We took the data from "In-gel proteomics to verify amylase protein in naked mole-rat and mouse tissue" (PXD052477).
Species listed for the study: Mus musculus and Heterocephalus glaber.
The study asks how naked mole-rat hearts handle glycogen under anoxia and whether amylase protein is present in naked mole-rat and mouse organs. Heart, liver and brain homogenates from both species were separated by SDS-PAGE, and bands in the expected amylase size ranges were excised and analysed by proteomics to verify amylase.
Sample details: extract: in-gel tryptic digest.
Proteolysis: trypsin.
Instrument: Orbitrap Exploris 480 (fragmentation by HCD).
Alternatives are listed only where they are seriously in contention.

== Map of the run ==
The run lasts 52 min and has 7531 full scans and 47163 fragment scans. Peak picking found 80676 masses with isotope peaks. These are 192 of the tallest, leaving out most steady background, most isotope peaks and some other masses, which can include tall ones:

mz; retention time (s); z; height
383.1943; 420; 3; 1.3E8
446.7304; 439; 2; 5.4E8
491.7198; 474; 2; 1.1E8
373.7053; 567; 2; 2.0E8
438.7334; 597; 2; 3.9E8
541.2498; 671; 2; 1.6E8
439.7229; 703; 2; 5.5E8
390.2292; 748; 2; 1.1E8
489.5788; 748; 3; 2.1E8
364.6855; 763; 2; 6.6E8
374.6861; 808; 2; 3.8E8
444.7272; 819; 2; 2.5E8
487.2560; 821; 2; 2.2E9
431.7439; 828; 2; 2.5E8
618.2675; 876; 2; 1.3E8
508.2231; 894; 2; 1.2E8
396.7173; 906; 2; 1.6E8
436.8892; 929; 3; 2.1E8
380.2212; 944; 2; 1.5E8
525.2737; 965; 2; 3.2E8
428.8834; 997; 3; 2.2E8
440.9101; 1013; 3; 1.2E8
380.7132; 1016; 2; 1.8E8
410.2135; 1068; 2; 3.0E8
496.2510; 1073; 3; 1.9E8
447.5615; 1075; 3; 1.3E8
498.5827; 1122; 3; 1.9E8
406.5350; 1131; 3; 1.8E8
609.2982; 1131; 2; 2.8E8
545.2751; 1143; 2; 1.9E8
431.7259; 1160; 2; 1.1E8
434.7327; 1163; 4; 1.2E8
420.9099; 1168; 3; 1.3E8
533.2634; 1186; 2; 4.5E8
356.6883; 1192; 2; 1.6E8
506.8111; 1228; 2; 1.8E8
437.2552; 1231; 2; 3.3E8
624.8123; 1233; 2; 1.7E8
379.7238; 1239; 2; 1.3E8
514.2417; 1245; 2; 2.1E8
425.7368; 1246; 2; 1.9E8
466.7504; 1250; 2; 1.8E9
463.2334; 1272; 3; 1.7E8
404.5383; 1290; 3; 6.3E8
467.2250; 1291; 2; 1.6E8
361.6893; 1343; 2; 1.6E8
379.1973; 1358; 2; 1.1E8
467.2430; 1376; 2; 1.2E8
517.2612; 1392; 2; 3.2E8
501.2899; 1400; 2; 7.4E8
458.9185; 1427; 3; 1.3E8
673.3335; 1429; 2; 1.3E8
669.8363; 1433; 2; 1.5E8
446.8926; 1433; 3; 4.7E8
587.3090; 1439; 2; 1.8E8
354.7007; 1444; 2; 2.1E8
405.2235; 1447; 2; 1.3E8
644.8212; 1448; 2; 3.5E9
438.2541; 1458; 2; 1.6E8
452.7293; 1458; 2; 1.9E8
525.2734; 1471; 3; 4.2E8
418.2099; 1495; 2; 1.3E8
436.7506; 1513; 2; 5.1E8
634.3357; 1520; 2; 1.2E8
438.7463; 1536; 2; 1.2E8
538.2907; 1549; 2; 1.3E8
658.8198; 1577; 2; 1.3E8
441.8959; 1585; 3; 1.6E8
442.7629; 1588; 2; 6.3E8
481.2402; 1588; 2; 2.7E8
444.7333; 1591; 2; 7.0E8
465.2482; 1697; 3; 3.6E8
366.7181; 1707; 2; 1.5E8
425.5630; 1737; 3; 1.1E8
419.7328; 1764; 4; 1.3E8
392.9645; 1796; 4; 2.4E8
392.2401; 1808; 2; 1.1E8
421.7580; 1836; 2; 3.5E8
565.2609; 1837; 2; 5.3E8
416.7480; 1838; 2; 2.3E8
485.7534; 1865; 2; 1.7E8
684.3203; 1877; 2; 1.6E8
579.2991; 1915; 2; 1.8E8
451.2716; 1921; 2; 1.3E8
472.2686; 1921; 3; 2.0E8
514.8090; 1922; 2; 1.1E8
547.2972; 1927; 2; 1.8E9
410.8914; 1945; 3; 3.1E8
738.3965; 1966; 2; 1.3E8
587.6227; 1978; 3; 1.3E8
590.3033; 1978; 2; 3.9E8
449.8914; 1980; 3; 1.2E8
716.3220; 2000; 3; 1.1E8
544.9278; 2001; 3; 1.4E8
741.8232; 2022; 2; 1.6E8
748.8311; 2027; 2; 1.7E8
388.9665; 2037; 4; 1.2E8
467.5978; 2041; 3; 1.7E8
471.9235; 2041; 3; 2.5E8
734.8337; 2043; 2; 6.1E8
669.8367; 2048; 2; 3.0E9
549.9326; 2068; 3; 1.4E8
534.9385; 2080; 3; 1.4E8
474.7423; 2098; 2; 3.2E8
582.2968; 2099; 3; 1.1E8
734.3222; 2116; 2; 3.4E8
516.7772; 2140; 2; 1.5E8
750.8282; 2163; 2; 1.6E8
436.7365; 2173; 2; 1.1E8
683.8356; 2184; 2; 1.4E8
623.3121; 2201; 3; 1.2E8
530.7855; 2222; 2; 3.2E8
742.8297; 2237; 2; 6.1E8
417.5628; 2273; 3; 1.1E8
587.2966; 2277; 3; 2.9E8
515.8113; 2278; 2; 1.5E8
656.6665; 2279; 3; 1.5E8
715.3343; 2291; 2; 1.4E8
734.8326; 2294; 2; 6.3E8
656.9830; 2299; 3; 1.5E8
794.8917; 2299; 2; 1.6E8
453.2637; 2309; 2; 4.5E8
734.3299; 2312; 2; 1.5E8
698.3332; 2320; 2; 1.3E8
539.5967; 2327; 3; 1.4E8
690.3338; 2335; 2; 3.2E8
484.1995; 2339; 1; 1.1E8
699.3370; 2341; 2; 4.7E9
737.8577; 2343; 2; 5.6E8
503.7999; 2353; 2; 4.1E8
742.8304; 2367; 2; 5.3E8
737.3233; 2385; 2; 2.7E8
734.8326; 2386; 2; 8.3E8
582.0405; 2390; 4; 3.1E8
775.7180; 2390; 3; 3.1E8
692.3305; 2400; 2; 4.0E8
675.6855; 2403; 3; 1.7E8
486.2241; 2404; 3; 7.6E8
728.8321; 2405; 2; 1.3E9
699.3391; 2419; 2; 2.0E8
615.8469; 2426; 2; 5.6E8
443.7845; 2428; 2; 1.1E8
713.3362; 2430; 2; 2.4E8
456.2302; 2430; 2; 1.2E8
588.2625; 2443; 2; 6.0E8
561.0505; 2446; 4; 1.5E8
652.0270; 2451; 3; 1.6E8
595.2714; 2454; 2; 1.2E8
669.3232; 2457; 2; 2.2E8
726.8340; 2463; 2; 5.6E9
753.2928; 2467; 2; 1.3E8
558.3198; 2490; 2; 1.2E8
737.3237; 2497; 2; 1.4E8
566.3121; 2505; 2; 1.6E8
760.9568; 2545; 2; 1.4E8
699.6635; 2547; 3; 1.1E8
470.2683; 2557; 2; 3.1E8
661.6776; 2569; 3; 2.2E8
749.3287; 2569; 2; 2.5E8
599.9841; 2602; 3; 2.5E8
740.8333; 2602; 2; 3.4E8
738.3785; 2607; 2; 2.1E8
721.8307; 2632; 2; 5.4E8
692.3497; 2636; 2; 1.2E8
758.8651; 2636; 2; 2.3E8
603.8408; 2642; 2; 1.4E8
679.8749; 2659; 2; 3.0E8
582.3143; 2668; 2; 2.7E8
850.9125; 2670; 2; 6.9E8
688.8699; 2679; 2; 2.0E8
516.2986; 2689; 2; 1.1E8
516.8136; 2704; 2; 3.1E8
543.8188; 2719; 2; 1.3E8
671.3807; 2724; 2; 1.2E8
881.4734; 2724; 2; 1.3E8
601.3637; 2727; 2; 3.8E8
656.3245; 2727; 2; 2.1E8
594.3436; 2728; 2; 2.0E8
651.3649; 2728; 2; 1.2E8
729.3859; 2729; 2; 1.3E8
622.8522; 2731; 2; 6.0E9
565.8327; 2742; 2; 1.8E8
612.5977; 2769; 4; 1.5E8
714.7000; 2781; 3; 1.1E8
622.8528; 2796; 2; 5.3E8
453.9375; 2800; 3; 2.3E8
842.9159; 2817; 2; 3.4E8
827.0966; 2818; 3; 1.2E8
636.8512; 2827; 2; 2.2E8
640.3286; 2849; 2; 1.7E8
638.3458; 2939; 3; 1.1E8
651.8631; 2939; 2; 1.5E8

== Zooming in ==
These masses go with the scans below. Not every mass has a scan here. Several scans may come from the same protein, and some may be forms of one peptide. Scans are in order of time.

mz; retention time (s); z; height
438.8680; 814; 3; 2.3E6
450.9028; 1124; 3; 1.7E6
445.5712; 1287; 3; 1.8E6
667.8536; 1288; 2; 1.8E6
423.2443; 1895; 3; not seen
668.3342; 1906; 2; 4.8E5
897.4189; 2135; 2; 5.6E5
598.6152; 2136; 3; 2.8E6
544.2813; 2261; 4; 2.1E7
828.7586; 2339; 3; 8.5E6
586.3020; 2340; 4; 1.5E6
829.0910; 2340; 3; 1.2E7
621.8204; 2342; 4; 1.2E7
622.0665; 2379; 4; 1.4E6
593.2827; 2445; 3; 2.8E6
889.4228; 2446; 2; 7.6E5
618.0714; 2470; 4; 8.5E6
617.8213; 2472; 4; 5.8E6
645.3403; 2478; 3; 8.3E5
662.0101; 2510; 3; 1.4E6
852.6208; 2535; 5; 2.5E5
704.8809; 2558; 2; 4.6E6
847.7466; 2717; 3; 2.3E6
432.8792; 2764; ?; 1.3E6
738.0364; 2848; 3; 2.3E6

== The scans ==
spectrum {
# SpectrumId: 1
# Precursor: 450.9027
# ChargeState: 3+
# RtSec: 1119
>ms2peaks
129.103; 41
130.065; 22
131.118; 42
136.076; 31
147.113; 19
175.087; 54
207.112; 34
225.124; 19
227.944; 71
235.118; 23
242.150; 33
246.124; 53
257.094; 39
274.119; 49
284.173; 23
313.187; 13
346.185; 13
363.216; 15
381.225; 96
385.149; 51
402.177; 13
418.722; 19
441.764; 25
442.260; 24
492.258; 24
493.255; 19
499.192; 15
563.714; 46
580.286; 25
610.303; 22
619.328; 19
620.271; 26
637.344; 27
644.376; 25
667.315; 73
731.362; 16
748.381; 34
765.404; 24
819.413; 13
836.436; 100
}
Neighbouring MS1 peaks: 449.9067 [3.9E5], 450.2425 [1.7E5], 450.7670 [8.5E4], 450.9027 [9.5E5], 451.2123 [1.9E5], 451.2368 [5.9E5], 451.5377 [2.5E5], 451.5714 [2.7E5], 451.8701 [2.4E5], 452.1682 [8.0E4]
Putative IDs: {"LQAW(ox)AQQQPHK": "90%"}
Marked peaks: 147.113 (y1+), 284.173 (y2+), 381.225 (y3+), 637.344 (y5+), 765.404 (y6+), 836.436 (y7+), 418.722 (y7++), 242.150 (b2+), 313.187 (b3+), 129.103 (y1-H2O+), 363.216 (y3-H2O+), 492.258 (y4-NH3+), 748.381 (y6-NH3+), 819.413 (y7-NH3+), 225.124 (b2-NH3+), 402.177 (internal QAW(ox))

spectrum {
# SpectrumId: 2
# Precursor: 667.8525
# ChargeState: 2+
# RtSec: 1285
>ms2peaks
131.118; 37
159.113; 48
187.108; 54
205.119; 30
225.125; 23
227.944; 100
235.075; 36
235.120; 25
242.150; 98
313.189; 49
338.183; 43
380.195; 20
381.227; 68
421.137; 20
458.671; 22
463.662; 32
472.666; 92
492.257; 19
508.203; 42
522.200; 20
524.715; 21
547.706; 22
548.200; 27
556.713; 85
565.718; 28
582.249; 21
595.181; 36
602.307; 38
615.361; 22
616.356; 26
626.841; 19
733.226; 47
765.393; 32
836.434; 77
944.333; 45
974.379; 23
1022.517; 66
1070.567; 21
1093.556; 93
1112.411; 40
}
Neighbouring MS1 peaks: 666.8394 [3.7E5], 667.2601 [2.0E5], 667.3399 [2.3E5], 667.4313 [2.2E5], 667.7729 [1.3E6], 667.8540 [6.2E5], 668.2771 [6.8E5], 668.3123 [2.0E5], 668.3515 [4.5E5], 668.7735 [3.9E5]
Compared with scan 1, the neutral mass is about 16.00 Da lighter. Recurring here: that scan's b2+, b3+, y3+, y6+ and y7+.
Putative IDs: {"LQAWAQQQPHK": "99%"}
Marked peaks: 381.227 (y3+), 765.393 (y6+), 836.434 (y7+), 1022.517 (y8+), 1093.556 (y9+), 242.150 (b2+), 313.189 (b3+), 492.257 (y4-NH3+), 225.125 (b2-NH3+)

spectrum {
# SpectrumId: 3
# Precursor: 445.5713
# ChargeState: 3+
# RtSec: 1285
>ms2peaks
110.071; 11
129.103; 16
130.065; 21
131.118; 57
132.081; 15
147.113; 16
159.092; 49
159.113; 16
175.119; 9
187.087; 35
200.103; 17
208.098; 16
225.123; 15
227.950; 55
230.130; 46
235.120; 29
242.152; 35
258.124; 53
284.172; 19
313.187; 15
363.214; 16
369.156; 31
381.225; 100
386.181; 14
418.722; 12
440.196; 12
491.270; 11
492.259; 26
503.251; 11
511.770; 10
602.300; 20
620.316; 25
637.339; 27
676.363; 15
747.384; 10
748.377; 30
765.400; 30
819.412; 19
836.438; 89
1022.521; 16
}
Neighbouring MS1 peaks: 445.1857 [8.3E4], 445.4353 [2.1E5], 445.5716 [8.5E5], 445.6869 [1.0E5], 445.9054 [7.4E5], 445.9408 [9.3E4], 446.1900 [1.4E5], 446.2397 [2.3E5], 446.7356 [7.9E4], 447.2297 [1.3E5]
The same neutral mass as scan 2, in a different charge state and at about the same time. The peaks in common include that scan's b2+, b3+, y3+, y6+, y7+ and y8+.
Putative IDs: {"LQAWAQQQPHK": "99%"}
Marked peaks: 147.113 (y1+), 284.172 (y2+), 381.225 (y3+), 637.339 (y5+), 765.400 (y6+), 836.438 (y7+), 418.722 (y7++), 1022.521 (y8+), 511.770 (y8++), 242.152 (b2+), 313.187 (b3+), 129.103 (y1-H2O+), 363.214 (y3-H2O+), 491.270 (y4-H2O+), 492.259 (y4-NH3+), 620.316 (y5-NH3+), 748.377 (y6-NH3+), 819.412 (y7-NH3+), 503.251 (y8-NH3++), 225.123 (b2-NH3+), 200.103 (internal QA), 230.130 (internal AW-CO), 235.120 (internal PH), 258.124 (internal AW), 386.181 (internal QAW), 110.071 (H immonium), 159.092 (W immonium)

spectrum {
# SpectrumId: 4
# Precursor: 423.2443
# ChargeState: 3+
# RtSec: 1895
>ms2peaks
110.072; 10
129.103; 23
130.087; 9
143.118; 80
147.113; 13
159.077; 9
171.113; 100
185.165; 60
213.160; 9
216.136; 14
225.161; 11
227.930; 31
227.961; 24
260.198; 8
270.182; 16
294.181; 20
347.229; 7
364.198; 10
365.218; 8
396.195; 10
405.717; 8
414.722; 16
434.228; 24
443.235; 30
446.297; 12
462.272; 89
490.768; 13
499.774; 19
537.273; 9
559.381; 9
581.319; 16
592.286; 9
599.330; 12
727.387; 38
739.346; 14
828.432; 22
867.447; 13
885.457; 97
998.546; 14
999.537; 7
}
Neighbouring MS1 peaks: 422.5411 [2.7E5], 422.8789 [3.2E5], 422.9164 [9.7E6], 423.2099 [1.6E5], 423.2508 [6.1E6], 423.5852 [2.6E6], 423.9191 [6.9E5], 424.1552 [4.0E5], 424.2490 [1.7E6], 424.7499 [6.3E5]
Putative IDs: {"VAVIGTGAHPAFK": "99%"}
Marked peaks: 147.113 (y1+), 294.181 (y2+), 365.218 (y3+), 462.272 (y4+), 599.330 (y5+), 727.387 (y7+), 364.198 (y7++), 828.432 (y8+), 414.722 (y8++), 885.457 (y9+), 443.235 (y9++), 998.546 (y10+), 499.774 (y10++), 171.113 (b2+), 270.182 (b3+), 129.103 (y1-H2O+), 130.087 (y1-NH3+), 405.717 (y8-H2O++), 867.447 (y9-H2O+), 434.228 (y9-H2O++), 490.768 (y10-H2O++), 143.118 (a2+), 159.077 (internal GT), 185.165 (internal VI-CO), 213.160 (internal VI), 110.072 (H immonium)

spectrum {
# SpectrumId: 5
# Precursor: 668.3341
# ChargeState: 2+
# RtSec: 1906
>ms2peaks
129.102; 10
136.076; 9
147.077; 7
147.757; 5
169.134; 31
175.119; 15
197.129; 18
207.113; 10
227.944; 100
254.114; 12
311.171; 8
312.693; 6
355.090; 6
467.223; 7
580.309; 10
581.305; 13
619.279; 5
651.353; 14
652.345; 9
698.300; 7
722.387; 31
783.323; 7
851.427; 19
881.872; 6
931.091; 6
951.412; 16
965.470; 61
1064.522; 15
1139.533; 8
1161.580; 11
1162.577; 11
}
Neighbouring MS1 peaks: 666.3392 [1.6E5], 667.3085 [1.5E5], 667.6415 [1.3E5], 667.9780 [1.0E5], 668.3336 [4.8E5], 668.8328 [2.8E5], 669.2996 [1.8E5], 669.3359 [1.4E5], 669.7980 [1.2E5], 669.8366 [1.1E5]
Putative IDs: {"SSPVNEAALYER": "99%"}
Marked peaks: 175.119 (y1+), 467.223 (y3+), 580.309 (y4+), 651.353 (y5+), 722.387 (y6+), 851.427 (y7+), 965.470 (y8+), 1064.522 (y9+), 1161.580 (y10+), 581.305 (y10++), 254.114 (b3-H2O+), 147.077 (a2+), 169.134 (internal PV-CO), 197.129 (internal PV), 311.171 (internal PVN), 136.076 (Y immonium), 1162.577 (y10+ iso1)

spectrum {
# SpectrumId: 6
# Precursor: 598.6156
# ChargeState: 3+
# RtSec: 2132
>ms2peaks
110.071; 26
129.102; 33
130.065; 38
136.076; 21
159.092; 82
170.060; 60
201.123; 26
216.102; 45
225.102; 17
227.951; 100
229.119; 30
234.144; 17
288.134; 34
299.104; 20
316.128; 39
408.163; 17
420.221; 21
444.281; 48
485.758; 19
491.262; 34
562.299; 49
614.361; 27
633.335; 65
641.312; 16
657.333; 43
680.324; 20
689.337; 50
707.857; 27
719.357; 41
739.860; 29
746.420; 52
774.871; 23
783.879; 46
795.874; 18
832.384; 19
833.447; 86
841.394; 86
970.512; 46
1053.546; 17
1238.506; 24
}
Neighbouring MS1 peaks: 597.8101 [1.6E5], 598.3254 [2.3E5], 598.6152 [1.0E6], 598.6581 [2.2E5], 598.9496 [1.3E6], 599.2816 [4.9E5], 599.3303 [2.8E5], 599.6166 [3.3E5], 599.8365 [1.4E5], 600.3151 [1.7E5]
Putative IDs: {"WETPYM(ox)HSLAAAASSR": "99%"}
Marked peaks: 420.221 (y4+), 491.262 (y5+), 562.299 (y6+), 633.335 (y7+), 746.420 (y8+), 833.447 (y9+), 970.512 (y10+), 485.758 (y10++), 689.337 (y13++), 739.860 (y14++), 316.128 (b2+), 1053.546 (y11-CH4SO+), 657.333 (y13-CH4SO++), 680.324 (y13-H2O++), 707.857 (y14-CH4SO++), 795.874 (y15-NH3++), 288.134 (a2+), 201.123 (internal SL), 408.163 (internal PYM(ox)), 110.071 (H immonium), 136.076 (Y immonium), 159.092 (W immonium)

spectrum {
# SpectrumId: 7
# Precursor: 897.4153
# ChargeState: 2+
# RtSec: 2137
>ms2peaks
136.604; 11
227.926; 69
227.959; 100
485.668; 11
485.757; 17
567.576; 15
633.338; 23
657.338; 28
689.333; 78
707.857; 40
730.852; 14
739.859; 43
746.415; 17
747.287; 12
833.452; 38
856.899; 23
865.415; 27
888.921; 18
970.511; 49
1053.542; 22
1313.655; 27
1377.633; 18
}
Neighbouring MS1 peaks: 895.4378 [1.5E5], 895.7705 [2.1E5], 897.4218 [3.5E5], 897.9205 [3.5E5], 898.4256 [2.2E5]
The same neutral mass as scan 6, in a different charge state and at about the same time. The peaks in common include that scan's y7+, y8+, y9+, y10+, y10++, y13++ and y14++.
Putative IDs: {"WETPYM(ox)HSLAAAASSR": "90%"}
Marked peaks: 633.338 (y7+), 746.415 (y8+), 833.452 (y9+), 970.511 (y10+), 485.757 (y10++), 689.333 (y13++), 739.859 (y14++), 1053.542 (y11-CH4SO+), 1313.655 (y13-CH4SO+), 657.338 (y13-CH4SO++), 707.857 (y14-CH4SO++), 730.852 (y14-H2O++), 865.415 (p-CH4SO++), 888.921 (p-NH3++)

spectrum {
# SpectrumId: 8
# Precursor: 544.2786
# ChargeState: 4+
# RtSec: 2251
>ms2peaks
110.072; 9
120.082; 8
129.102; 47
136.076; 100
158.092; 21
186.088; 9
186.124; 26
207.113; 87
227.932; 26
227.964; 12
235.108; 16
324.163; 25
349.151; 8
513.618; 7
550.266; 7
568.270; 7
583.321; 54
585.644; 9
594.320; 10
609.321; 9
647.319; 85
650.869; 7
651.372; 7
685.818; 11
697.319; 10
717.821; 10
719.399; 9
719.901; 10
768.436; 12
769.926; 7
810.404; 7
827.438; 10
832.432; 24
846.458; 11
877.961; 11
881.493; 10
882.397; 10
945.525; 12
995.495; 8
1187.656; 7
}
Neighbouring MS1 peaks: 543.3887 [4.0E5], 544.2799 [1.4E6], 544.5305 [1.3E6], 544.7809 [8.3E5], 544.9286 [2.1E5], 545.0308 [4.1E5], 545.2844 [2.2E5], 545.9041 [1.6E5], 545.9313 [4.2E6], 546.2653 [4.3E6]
Putative IDs: {"AYNATDTHLEILGKPVM(ox)ER": "99%"}
Marked peaks: 550.266 (y4+), 647.319 (y5+), 324.163 (y5++), 832.432 (y7+), 945.525 (y8+), 1187.656 (y10+), 650.869 (y11++), 719.399 (y12++), 769.926 (y13++), 513.618 (y13+++), 827.438 (y14++), 877.961 (y15++), 585.644 (y15+++), 609.321 (y16+++), 235.108 (b2+), 349.151 (b3+), 158.092 (y1-NH3+), 583.321 (y5-CH4SO+), 768.436 (y7-CH4SO+), 207.113 (a2+), 186.088 (internal NA), 186.124 (internal GK), 110.072 (H immonium), 136.076 (Y immonium), 651.372 (y11++ iso1), 719.901 (y12++ iso1)

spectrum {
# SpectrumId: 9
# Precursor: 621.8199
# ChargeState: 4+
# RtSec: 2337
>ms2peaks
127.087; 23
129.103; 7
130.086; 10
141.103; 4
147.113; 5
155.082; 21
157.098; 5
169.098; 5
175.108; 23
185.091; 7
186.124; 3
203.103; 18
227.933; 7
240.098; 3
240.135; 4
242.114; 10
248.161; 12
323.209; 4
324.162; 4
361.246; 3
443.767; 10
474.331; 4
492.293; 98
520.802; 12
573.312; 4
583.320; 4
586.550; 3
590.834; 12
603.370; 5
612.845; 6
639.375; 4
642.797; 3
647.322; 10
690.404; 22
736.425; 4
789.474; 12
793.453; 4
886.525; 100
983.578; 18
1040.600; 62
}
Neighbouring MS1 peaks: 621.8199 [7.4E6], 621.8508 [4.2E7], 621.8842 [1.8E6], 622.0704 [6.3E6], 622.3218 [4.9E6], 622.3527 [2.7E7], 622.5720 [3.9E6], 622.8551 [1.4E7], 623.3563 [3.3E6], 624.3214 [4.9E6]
Putative IDs: {"AAPAAYNATDTHLEILGKPVM(ox)ER": "45%", "ENSLKTDDYGRDLSSVQTLLTK at M+1": "15%", "other": "40%"}
More than one sequence is compatible with the scan.
Marked peaks (best match): 647.322 (y5+), 324.162 (y5++), 240.135 (b3+), 583.320 (y5-CH4SO+), 1040.600 (y9-H2O+), 520.802 (y9-H2O++)

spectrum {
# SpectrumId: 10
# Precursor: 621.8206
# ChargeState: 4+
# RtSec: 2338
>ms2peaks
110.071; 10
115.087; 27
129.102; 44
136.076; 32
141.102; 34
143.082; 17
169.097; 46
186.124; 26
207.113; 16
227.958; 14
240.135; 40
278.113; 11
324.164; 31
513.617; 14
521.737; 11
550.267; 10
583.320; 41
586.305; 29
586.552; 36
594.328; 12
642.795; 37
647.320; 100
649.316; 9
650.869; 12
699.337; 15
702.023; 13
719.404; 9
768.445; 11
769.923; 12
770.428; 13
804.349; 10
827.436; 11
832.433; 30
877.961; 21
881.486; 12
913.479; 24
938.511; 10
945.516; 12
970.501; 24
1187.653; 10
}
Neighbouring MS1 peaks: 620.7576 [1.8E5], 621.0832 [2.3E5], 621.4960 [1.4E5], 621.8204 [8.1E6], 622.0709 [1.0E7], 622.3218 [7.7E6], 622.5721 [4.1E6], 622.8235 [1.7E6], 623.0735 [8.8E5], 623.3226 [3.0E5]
Relative to scan 8, this peptide measures about 310.17 Da heavier. Recurring here: that scan's y8+, y10+, y11++, y12++, y13++, y13+++, y14++ and y15++.
Putative IDs: {"AAPAAYNATDTHLEILGKPVM(ox)ER": "99%"}
Marked peaks: 550.267 (y4+), 647.320 (y5+), 324.164 (y5++), 832.433 (y7+), 945.516 (y8+), 1187.653 (y10+), 594.328 (y10++), 650.869 (y11++), 719.404 (y12++), 769.923 (y13++), 513.617 (y13+++), 827.436 (y14++), 877.961 (y15++), 913.479 (y16++), 970.501 (y17++), 586.305 (y21++++), 143.082 (b2+), 240.135 (b3+), 649.316 (b13++), 583.320 (y5-CH4SO+), 881.486 (y16-CH4SO++), 115.087 (a2+), 141.102 (internal AP-CO), 169.097 (internal AP), 186.124 (internal GK), 278.113 (internal YN), 110.071 (H immonium), 136.076 (Y immonium), 586.552 (y21++++ iso1), 770.428 (y13++ iso1)

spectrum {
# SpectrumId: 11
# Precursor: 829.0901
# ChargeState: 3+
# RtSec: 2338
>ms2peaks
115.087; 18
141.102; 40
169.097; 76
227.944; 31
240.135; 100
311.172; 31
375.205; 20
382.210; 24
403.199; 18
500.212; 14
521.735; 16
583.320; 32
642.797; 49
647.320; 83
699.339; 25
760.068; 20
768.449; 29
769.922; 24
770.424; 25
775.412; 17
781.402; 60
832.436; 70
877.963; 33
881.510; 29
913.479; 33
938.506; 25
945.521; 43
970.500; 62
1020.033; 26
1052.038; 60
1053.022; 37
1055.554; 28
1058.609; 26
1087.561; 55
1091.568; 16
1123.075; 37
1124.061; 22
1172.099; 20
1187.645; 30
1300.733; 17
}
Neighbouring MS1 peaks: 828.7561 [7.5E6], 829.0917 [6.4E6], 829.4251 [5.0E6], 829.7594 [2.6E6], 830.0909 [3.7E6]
Putative IDs: {"AAPAAYNATDTHLEILGKPVM(ox)ER at M+1": "95%"}
Marked peaks: 647.320 (y5+), 775.412 (y6+), 832.436 (y7+), 945.521 (y8+), 1058.609 (y9+), 1187.645 (y10+), 1300.733 (y11+), 769.922 (y13++), 877.963 (y15++), 913.479 (y16++), 970.500 (y17++), 1052.038 (y18++), 1087.561 (y19++), 1123.075 (y20++), 781.402 (y21+++), 240.135 (b3+), 311.172 (b4+), 382.210 (b5+), 583.320 (y5-CH4SO+), 938.506 (y17-CH4SO++), 1020.033 (y18-CH4SO++), 1055.554 (y19-CH4SO++), 115.087 (a2+), 141.102 (internal AP-CO), 169.097 (internal AP), 403.199 (internal PAAY), 770.424 (y13++ iso1)

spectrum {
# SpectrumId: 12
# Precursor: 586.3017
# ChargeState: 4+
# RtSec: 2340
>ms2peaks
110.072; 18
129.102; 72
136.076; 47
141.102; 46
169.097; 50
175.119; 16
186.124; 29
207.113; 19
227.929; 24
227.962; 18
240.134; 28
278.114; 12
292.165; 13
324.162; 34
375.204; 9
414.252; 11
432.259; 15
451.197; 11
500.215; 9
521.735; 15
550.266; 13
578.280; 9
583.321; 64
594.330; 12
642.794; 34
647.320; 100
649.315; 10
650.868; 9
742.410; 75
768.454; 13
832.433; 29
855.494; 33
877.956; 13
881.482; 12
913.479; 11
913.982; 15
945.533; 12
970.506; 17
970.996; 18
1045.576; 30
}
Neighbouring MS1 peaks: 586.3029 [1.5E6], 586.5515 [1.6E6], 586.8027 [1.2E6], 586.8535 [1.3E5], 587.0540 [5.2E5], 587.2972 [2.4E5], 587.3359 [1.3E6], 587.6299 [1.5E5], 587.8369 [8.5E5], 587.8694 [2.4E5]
Against scan 10, this peptide measures about 142.08 Da lighter. Recurring here: scan 10's y5++, y7+, y8+, y10++, y11++, y15++, y16++ and y17++. Moved by the same mass, divided by the ion's charge: that scan's b13++ to 578.280 (b11++ here).
Putative IDs: {"PAAYNATDTHLEILGKPVM(ox)ER": "99%"}
Marked peaks: 175.119 (y1+), 451.197 (y3+), 550.266 (y4+), 647.320 (y5+), 324.162 (y5++), 832.433 (y7+), 945.533 (y8+), 594.330 (y10++), 650.868 (y11++), 877.956 (y15++), 913.479 (y16++), 970.506 (y17++), 169.097 (b2+), 240.134 (b3+), 521.735 (b10++), 578.280 (b11++), 642.794 (b12++), 583.321 (y5-CH4SO+), 292.165 (y5-CH4SO++), 881.482 (y16-CH4SO++), 500.215 (b5-NH3+), 141.102 (a2+), 186.124 (internal GK), 278.114 (internal YN), 110.072 (H immonium), 136.076 (Y immonium), 913.982 (y16++ iso1)

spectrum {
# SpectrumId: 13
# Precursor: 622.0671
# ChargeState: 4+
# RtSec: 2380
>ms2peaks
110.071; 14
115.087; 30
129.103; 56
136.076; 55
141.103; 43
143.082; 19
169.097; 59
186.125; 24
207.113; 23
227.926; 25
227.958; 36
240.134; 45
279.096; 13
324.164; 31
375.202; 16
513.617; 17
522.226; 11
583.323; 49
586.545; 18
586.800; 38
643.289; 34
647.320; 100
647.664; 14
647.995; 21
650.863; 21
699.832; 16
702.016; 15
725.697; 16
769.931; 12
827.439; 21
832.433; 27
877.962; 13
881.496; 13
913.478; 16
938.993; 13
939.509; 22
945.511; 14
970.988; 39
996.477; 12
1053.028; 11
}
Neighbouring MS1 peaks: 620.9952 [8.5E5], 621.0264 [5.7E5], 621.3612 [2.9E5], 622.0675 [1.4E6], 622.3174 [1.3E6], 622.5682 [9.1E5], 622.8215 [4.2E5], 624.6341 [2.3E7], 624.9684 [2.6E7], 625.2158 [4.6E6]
Compared with scan 10, this peptide measures about 0.99 Da heavier. Shared peaks include that scan's y7+, y8+, y11++, y13++, y13+++, y14++, y15++ and y16++. Moved by the same mass, divided by the ion's charge: scan 10's y17++ to 970.988, y21++++ to 586.545.
Putative IDs: {"AAPAAYN(deam)ATDTHLEILGKPVM(ox)ER": "95%"}
Marked peaks: 647.320 (y5+), 324.164 (y5++), 832.433 (y7+), 945.511 (y8+), 650.863 (y11++), 769.931 (y13++), 513.617 (y13+++), 827.439 (y14++), 877.962 (y15++), 913.478 (y16++), 970.988 (y17++), 647.664 (y17+++), 702.016 (y18+++), 725.697 (y19+++), 586.545 (y21++++), 143.082 (b2+), 240.134 (b3+), 583.323 (y5-CH4SO+), 938.993 (y17-CH4SO++), 115.087 (a2+), 141.103 (internal AP-CO), 169.097 (internal AP), 186.125 (internal GK), 279.096 (internal YN(deam)), 110.071 (H immonium), 136.076 (Y immonium), 586.800 (y21++++ iso1), 647.995 (y17+++ iso1)

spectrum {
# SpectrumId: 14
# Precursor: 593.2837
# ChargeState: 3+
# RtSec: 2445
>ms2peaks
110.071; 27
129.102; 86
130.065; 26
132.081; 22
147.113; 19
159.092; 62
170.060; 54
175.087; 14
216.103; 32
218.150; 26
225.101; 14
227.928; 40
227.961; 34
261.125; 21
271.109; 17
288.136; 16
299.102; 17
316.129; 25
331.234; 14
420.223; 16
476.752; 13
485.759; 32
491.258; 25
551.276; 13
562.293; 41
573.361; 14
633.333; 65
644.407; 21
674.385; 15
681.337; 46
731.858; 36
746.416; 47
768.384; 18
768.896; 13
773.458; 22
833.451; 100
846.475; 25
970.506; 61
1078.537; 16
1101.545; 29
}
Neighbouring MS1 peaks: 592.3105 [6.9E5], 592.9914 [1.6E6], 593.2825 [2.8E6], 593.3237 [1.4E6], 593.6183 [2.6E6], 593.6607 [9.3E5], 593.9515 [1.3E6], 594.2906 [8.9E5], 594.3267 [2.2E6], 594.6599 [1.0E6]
Compared with scan 7, the neutral mass is about 15.99 Da lighter. Recurring here: scan 7's y7+, y8+, y9+, y10+ and y10++. Moved by the same mass, divided by the ion's charge: that scan's y13++ to 681.337, y14++ to 731.858.
Putative IDs: {"WETPYMHSLAAAASSR": "99%"}
Marked peaks: 420.223 (y4+), 491.258 (y5+), 562.293 (y6+), 633.333 (y7+), 746.416 (y8+), 833.451 (y9+), 970.506 (y10+), 485.759 (y10++), 1101.545 (y11+), 551.276 (y11++), 681.337 (y13++), 731.858 (y14++), 316.129 (b2+), 476.752 (y10-H2O++), 288.136 (a2+), 261.125 (internal PY), 110.071 (H immonium), 159.092 (W immonium)

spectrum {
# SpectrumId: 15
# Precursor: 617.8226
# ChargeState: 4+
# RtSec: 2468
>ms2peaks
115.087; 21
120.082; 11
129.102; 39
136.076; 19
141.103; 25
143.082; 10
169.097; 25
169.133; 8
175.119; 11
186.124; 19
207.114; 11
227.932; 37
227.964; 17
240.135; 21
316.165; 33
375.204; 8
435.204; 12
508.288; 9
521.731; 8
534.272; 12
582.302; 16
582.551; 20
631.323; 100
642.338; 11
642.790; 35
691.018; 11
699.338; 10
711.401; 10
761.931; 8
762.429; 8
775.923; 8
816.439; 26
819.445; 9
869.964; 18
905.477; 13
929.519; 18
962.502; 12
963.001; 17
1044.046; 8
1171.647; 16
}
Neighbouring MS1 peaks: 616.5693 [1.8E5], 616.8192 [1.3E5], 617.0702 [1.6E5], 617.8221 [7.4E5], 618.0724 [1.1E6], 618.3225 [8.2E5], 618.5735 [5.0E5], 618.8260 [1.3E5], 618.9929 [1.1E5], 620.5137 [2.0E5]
Against scan 10, the neutral mass is about 15.99 Da lighter. Recurring here: scan 10's b2+ and b3+. Shifted by that mass, divided by the ion's charge: scan 10's y4+ to 534.272, y5+ to 631.323, y5++ to 316.165, y7+ to 816.439, y8+ to 929.519.
Putative IDs: {"AAPAAYNATDTHLEILGKPVMER": "99%"}
Marked peaks: 175.119 (y1+), 435.204 (y3+), 534.272 (y4+), 631.323 (y5+), 316.165 (y5++), 816.439 (y7+), 929.519 (y8+), 1171.647 (y10+), 711.401 (y12++), 761.931 (y13++), 508.288 (y13+++), 819.445 (y14++), 869.964 (y15++), 905.477 (y16++), 962.502 (y17++), 1044.046 (y18++), 582.302 (y21++++), 143.082 (b2+), 240.135 (b3+), 115.087 (a2+), 141.103 (internal AP-CO), 169.097 (internal AP), 186.124 (internal GK), 136.076 (Y immonium), 582.551 (y21++++ iso1), 762.429 (y13++ iso1), 963.001 (y17++ iso1)

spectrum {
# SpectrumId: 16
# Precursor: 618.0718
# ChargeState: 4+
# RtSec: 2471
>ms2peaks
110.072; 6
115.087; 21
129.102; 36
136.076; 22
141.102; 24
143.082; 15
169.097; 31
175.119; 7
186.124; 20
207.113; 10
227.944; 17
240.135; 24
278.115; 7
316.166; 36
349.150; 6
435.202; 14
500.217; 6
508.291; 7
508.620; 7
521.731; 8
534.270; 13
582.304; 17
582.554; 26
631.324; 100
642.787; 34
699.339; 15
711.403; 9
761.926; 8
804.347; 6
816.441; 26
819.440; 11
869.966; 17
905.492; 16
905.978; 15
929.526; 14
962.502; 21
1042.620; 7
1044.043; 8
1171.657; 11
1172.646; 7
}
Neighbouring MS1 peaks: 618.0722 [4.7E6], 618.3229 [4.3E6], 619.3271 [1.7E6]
Putative IDs: {"AAPAAYNATDTHLEILGKPVMER at M+1": "99%"}
Marked peaks: 175.119 (y1+), 435.202 (y3+), 534.270 (y4+), 631.324 (y5+), 316.166 (y5++), 816.441 (y7+), 929.526 (y8+), 1042.620 (y9+), 1171.657 (y10+), 711.403 (y12++), 761.926 (y13++), 508.291 (y13+++), 819.440 (y14++), 869.966 (y15++), 905.492 (y16++), 962.502 (y17++), 1044.043 (y18++), 582.304 (y21++++), 143.082 (b2+), 240.135 (b3+), 115.087 (a2+), 141.102 (internal AP-CO), 169.097 (internal AP), 186.124 (internal GK), 278.115 (internal YN), 349.150 (internal AYN), 110.072 (H immonium), 136.076 (Y immonium), 582.554 (y21++++ iso1)

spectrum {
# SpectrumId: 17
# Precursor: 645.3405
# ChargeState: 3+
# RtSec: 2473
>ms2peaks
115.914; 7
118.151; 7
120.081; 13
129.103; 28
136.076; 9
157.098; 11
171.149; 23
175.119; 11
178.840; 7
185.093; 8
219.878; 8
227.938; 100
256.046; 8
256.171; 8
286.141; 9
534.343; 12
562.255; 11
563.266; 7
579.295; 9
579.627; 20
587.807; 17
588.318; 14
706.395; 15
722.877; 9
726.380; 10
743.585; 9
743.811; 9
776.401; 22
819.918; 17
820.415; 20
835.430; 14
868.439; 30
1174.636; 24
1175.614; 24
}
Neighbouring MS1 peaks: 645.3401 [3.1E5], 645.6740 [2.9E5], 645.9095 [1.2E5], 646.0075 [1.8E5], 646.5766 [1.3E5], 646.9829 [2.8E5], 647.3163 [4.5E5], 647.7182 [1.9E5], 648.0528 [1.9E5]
Putative IDs: no confident match

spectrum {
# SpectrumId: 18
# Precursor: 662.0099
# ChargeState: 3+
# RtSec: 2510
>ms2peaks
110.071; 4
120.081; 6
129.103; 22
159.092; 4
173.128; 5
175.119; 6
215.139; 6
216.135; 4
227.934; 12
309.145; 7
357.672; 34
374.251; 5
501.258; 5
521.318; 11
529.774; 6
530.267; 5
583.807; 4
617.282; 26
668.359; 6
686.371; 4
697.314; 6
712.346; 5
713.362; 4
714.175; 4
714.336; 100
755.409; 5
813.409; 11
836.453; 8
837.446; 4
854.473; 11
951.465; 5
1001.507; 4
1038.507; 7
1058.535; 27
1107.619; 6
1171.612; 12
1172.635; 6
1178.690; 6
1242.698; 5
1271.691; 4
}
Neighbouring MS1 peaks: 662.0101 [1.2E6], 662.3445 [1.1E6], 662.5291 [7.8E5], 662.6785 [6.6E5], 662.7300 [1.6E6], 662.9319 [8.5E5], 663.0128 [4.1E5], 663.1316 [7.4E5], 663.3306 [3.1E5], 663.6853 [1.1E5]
Putative IDs: {"ENIRIEVM(ox)GLVPPANC(cam)R": "99%"}
Marked peaks: 175.119 (y1+), 617.282 (y5+), 309.145 (y5++), 714.336 (y6+), 357.672 (y6++), 813.409 (y7+), 755.409 (b6+), 854.473 (b7+), 1001.507 (b8+), 501.258 (b8++), 1058.535 (b9+), 529.774 (b9++), 1171.612 (b10+), 697.314 (y6-NH3+), 837.446 (b7-NH3+), 1107.619 (b10-CH4SO+)

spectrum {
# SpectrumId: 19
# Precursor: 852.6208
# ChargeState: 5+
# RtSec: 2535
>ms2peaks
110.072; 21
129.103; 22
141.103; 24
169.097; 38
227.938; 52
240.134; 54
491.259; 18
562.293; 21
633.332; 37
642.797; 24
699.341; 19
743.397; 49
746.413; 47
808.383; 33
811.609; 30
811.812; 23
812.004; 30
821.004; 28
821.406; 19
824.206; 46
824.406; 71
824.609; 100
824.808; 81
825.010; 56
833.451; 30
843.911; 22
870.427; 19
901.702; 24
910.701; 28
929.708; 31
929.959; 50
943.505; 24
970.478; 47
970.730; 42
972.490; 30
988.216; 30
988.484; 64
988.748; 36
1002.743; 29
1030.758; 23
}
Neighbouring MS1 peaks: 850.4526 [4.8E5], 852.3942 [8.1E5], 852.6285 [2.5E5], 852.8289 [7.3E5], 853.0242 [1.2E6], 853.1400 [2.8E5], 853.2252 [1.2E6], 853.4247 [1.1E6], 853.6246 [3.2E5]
Against scan 6, the neutral mass is about 2465.24 Da heavier. Shared peaks include that scan's y5+, y6+, y7+, y8+ and y9+.
Putative IDs: {"AAPAAYNATDTHLEILGKPVM(ox)ERWETPYM(ox)HSLAAAASSR": "60%", "other": "40%"}
Marked peaks: 491.259 (y5+), 562.293 (y6+), 633.332 (y7+), 746.413 (y8+), 833.451 (y9+), 824.206 (y37^5), 240.134 (b3+), 110.072 (H immonium), 824.406 (y37^5 iso1), 824.609 (y37^5 iso2), 824.808 (y37^5 iso3)

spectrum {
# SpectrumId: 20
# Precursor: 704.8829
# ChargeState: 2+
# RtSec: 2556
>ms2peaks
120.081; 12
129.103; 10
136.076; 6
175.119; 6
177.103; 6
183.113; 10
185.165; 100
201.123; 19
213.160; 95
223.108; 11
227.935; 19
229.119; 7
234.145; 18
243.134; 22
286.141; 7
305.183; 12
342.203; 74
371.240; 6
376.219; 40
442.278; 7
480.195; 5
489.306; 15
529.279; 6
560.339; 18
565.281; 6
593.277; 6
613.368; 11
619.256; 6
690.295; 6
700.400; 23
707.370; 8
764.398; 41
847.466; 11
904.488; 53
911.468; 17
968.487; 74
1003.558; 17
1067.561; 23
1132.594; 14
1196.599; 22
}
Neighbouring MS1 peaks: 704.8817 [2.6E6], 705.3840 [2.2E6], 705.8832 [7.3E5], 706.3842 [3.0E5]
Putative IDs: {"VLEVGFGM(ox)AIAASK": "99%"}
Marked peaks: 234.145 (y2+), 305.183 (y3+), 376.219 (y4+), 489.306 (y5+), 560.339 (y6+), 707.370 (y7+), 764.398 (y8+), 911.468 (y9+), 968.487 (y10+), 1067.561 (y11+), 1196.599 (y12+), 213.160 (b2+), 342.203 (b3+), 129.103 (y1-H2O+), 700.400 (y8-CH4SO+), 847.466 (y9-CH4SO+), 904.488 (y10-CH4SO+), 1003.558 (y11-CH4SO+), 1132.594 (y12-CH4SO+), 185.165 (a2+), 201.123 (internal EV-CO), 229.119 (internal EV), 243.134 (internal LE), 286.141 (internal EVG), 120.081 (F immonium)

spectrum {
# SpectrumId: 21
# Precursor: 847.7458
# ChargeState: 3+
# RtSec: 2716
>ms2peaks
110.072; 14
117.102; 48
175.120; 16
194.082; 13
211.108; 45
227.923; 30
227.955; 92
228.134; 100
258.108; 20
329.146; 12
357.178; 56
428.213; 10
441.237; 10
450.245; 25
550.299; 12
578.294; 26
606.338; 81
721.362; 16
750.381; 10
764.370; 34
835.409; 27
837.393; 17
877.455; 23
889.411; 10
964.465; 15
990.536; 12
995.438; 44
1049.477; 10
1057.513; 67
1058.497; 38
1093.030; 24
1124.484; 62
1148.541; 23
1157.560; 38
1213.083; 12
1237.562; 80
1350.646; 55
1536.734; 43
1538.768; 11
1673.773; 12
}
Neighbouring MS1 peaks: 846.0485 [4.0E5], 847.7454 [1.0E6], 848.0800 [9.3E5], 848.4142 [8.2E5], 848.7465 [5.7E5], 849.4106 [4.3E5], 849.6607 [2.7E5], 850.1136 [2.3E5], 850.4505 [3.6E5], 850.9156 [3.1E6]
Putative IDs: {"VQEAPITEHWIIEC(cam)NDGVFQR": "99%"}
Marked peaks: 175.120 (y1+), 450.245 (y3+), 606.338 (y5+), 721.362 (y6+), 835.409 (y7+), 995.438 (y8+), 1124.484 (y9+), 1237.562 (y10+), 1350.646 (y11+), 1536.734 (y12+), 1673.773 (y13+), 837.393 (y13++), 1057.513 (y17++), 1093.030 (y18++), 1157.560 (y19++), 228.134 (b2+), 357.178 (b3+), 428.213 (b4+), 1148.541 (y19-H2O++), 1213.083 (y20-NH3++), 211.108 (b2-NH3+), 258.108 (internal QE), 329.146 (internal QEA), 441.237 (internal PITE), 578.294 (internal PITEH), 764.370 (internal PITEHW), 110.072 (H immonium)

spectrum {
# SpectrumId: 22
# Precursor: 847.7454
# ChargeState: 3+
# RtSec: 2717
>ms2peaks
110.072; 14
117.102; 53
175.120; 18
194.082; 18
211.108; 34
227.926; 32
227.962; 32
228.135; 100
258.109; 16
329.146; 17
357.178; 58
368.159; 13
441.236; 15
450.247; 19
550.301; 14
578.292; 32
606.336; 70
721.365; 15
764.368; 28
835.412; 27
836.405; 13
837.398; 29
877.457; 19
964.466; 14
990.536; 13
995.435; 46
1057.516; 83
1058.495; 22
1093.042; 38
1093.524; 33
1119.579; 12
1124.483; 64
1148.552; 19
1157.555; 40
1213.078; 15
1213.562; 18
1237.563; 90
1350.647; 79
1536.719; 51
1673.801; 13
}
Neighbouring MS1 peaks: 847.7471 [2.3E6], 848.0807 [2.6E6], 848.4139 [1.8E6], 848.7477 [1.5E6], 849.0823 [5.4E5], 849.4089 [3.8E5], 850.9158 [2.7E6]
Same precursor as scan 21 and at about the same time. Shared peaks include scan 21's y10+, y11+, y12+, y13+, y13++, y17++, y18++ and y19++.
Putative IDs: {"VQEAPITEHWIIEC(cam)NDGVFQR": "99%"}
Marked peaks: 175.120 (y1+), 450.247 (y3+), 606.336 (y5+), 721.365 (y6+), 835.412 (y7+), 995.435 (y8+), 1124.483 (y9+), 1237.563 (y10+), 1350.647 (y11+), 1536.719 (y12+), 1673.801 (y13+), 837.398 (y13++), 1057.516 (y17++), 1093.042 (y18++), 1157.555 (y19++), 228.135 (b2+), 357.178 (b3+), 1148.552 (y19-H2O++), 1213.078 (y20-NH3++), 211.108 (b2-NH3+), 258.109 (internal QE), 329.146 (internal QEA), 368.159 (internal TEH), 441.236 (internal PITE), 578.292 (internal PITEH), 110.072 (H immonium)

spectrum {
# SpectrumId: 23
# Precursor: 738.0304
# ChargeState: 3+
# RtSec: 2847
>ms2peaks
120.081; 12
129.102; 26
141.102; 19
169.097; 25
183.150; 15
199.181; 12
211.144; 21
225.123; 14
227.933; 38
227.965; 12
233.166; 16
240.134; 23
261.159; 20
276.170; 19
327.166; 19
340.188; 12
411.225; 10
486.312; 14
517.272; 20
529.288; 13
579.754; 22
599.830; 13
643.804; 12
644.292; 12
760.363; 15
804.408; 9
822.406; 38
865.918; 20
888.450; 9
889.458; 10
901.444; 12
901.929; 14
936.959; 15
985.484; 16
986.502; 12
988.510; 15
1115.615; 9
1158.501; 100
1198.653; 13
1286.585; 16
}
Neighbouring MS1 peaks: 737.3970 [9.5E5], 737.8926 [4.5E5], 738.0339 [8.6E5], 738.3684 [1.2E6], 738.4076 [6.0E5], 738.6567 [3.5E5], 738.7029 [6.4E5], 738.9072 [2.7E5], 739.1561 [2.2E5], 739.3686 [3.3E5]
Putative IDs: {"(ac)-SLPAASPLFKPGEDC(cam)APAWR": "90%"}
Marked peaks: 529.288 (y4+), 760.363 (y6+), 1158.501 (y10+), 579.754 (y10++), 1286.585 (y11+), 643.804 (y11++), 822.406 (y14++), 865.918 (y15++), 901.444 (y16++), 936.959 (y17++), 985.484 (y18++), 340.188 (b3+), 411.225 (b4+), 225.123 (b2-H2O+), 141.102 (internal PA-CO), 169.097 (internal PA), 183.150 (internal LP-CO), 211.144 (internal LP), 233.166 (internal LF-CO), 240.134 (internal PAA), 261.159 (internal LF), 276.170 (internal FK), 327.166 (internal PAAS), 486.312 (internal PLFK), 120.081 (F immonium)

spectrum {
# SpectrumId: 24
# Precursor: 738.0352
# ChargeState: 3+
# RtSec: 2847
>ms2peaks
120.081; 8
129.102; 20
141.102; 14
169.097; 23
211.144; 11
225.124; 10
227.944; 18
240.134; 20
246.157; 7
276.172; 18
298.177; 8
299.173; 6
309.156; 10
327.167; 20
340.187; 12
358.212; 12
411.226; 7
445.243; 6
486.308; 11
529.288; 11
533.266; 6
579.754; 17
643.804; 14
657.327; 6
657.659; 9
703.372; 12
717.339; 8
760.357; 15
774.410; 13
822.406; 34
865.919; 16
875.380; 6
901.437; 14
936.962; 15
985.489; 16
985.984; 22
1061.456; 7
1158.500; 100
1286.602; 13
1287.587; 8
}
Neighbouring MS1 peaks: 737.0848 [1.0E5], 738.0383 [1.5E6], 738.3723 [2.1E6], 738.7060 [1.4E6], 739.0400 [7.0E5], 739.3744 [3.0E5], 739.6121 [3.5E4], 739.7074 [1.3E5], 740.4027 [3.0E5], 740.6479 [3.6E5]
Same precursor as scan 23 and at about the same time. The peaks in common include that scan's y10++, y11+, y11++, y14++, y15++, y16++, y17++ and y18++.
Putative IDs: {"(ac)-SLPAASPLFKPGEDC(cam)APAWR": "99%"}
Marked peaks: 529.288 (y4+), 760.357 (y6+), 875.380 (y7+), 1061.456 (y9+), 1158.500 (y10+), 579.754 (y10++), 1286.602 (y11+), 643.804 (y11++), 717.339 (y12++), 822.406 (y14++), 865.919 (y15++), 901.437 (y16++), 936.962 (y17++), 985.489 (y18++), 657.327 (y18+++), 340.187 (b3+), 411.226 (b4+), 225.124 (b2-H2O+), 141.102 (internal PA-CO), 169.097 (internal PA), 211.144 (internal LP), 240.134 (internal PAA), 276.172 (internal FK), 298.177 (internal SPL), 327.167 (internal PAAS), 358.212 (internal PLF), 445.243 (internal SPLF), 486.308 (internal PLFK), 120.081 (F immonium), 657.659 (y18+++ iso1), 985.984 (y18++ iso1)

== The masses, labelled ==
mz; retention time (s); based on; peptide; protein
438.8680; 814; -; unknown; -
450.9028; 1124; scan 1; LQAW(ox)AQQQPHK; GAMT
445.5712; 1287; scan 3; LQAWAQQQPHK; GAMT
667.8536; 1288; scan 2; LQAWAQQQPHK; GAMT
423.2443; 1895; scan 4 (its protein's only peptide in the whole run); VAVIGTGAHPAFK; Gpx7 (rests on one peptide)
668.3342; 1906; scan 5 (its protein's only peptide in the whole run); SSPVNEAALYER; Agt (rests on one peptide)
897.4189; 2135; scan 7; WETPYM(ox)HSLAAAASSR; GAMT
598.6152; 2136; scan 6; WETPYM(ox)HSLAAAASSR; GAMT
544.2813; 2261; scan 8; AYNATDTHLEILGKPVM(ox)ER; GAMT
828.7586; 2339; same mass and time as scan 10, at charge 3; AAPAAYNATDTHLEILGKPVM(ox)ER; GAMT
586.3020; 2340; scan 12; PAAYNATDTHLEILGKPVM(ox)ER; GAMT
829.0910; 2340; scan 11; AAPAAYNATDTHLEILGKPVM(ox)ER at M+1; GAMT
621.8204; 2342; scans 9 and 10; AAPAAYNATDTHLEILGKPVM(ox)ER; GAMT
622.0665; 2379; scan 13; AAPAAYN(deam)ATDTHLEILGKPVM(ox)ER; GAMT
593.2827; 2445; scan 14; WETPYMHSLAAAASSR; GAMT
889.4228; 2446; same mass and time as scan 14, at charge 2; WETPYMHSLAAAASSR; GAMT
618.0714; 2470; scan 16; AAPAAYNATDTHLEILGKPVMER at M+1; GAMT
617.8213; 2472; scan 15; AAPAAYNATDTHLEILGKPVMER; GAMT
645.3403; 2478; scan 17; unknown; -
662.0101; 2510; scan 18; ENIRIEVM(ox)GLVPPANC(cam)R; GAMT
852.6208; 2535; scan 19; AAPAAYNATDTHLEILGKPVM(ox)ERWETPYM(ox)HSLAAAASSR (uncertain); GAMT, if the peptide is right
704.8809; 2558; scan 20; VLEVGFGM(ox)AIAASK; GAMT
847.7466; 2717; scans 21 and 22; VQEAPITEHWIIEC(cam)NDGVFQR; GAMT
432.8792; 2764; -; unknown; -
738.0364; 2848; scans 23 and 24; (ac)-SLPAASPLFKPGEDC(cam)APAWR; GAMT

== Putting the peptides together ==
- Scans 1, 2, 3, 6, 7, 8, 10, 11, 12, 13, 14, 15, 16, 18, 20, 21, 22, 23 and 24: 9 peptides of Guanidinoacetate N-methyltransferase (GAMT, A0A0P6JFQ4, Heterocephalus glaber). These scans cover residues 2-60, 64-109 and 205-221 of its 236 residues. Scans 9 and 19 may belong here too.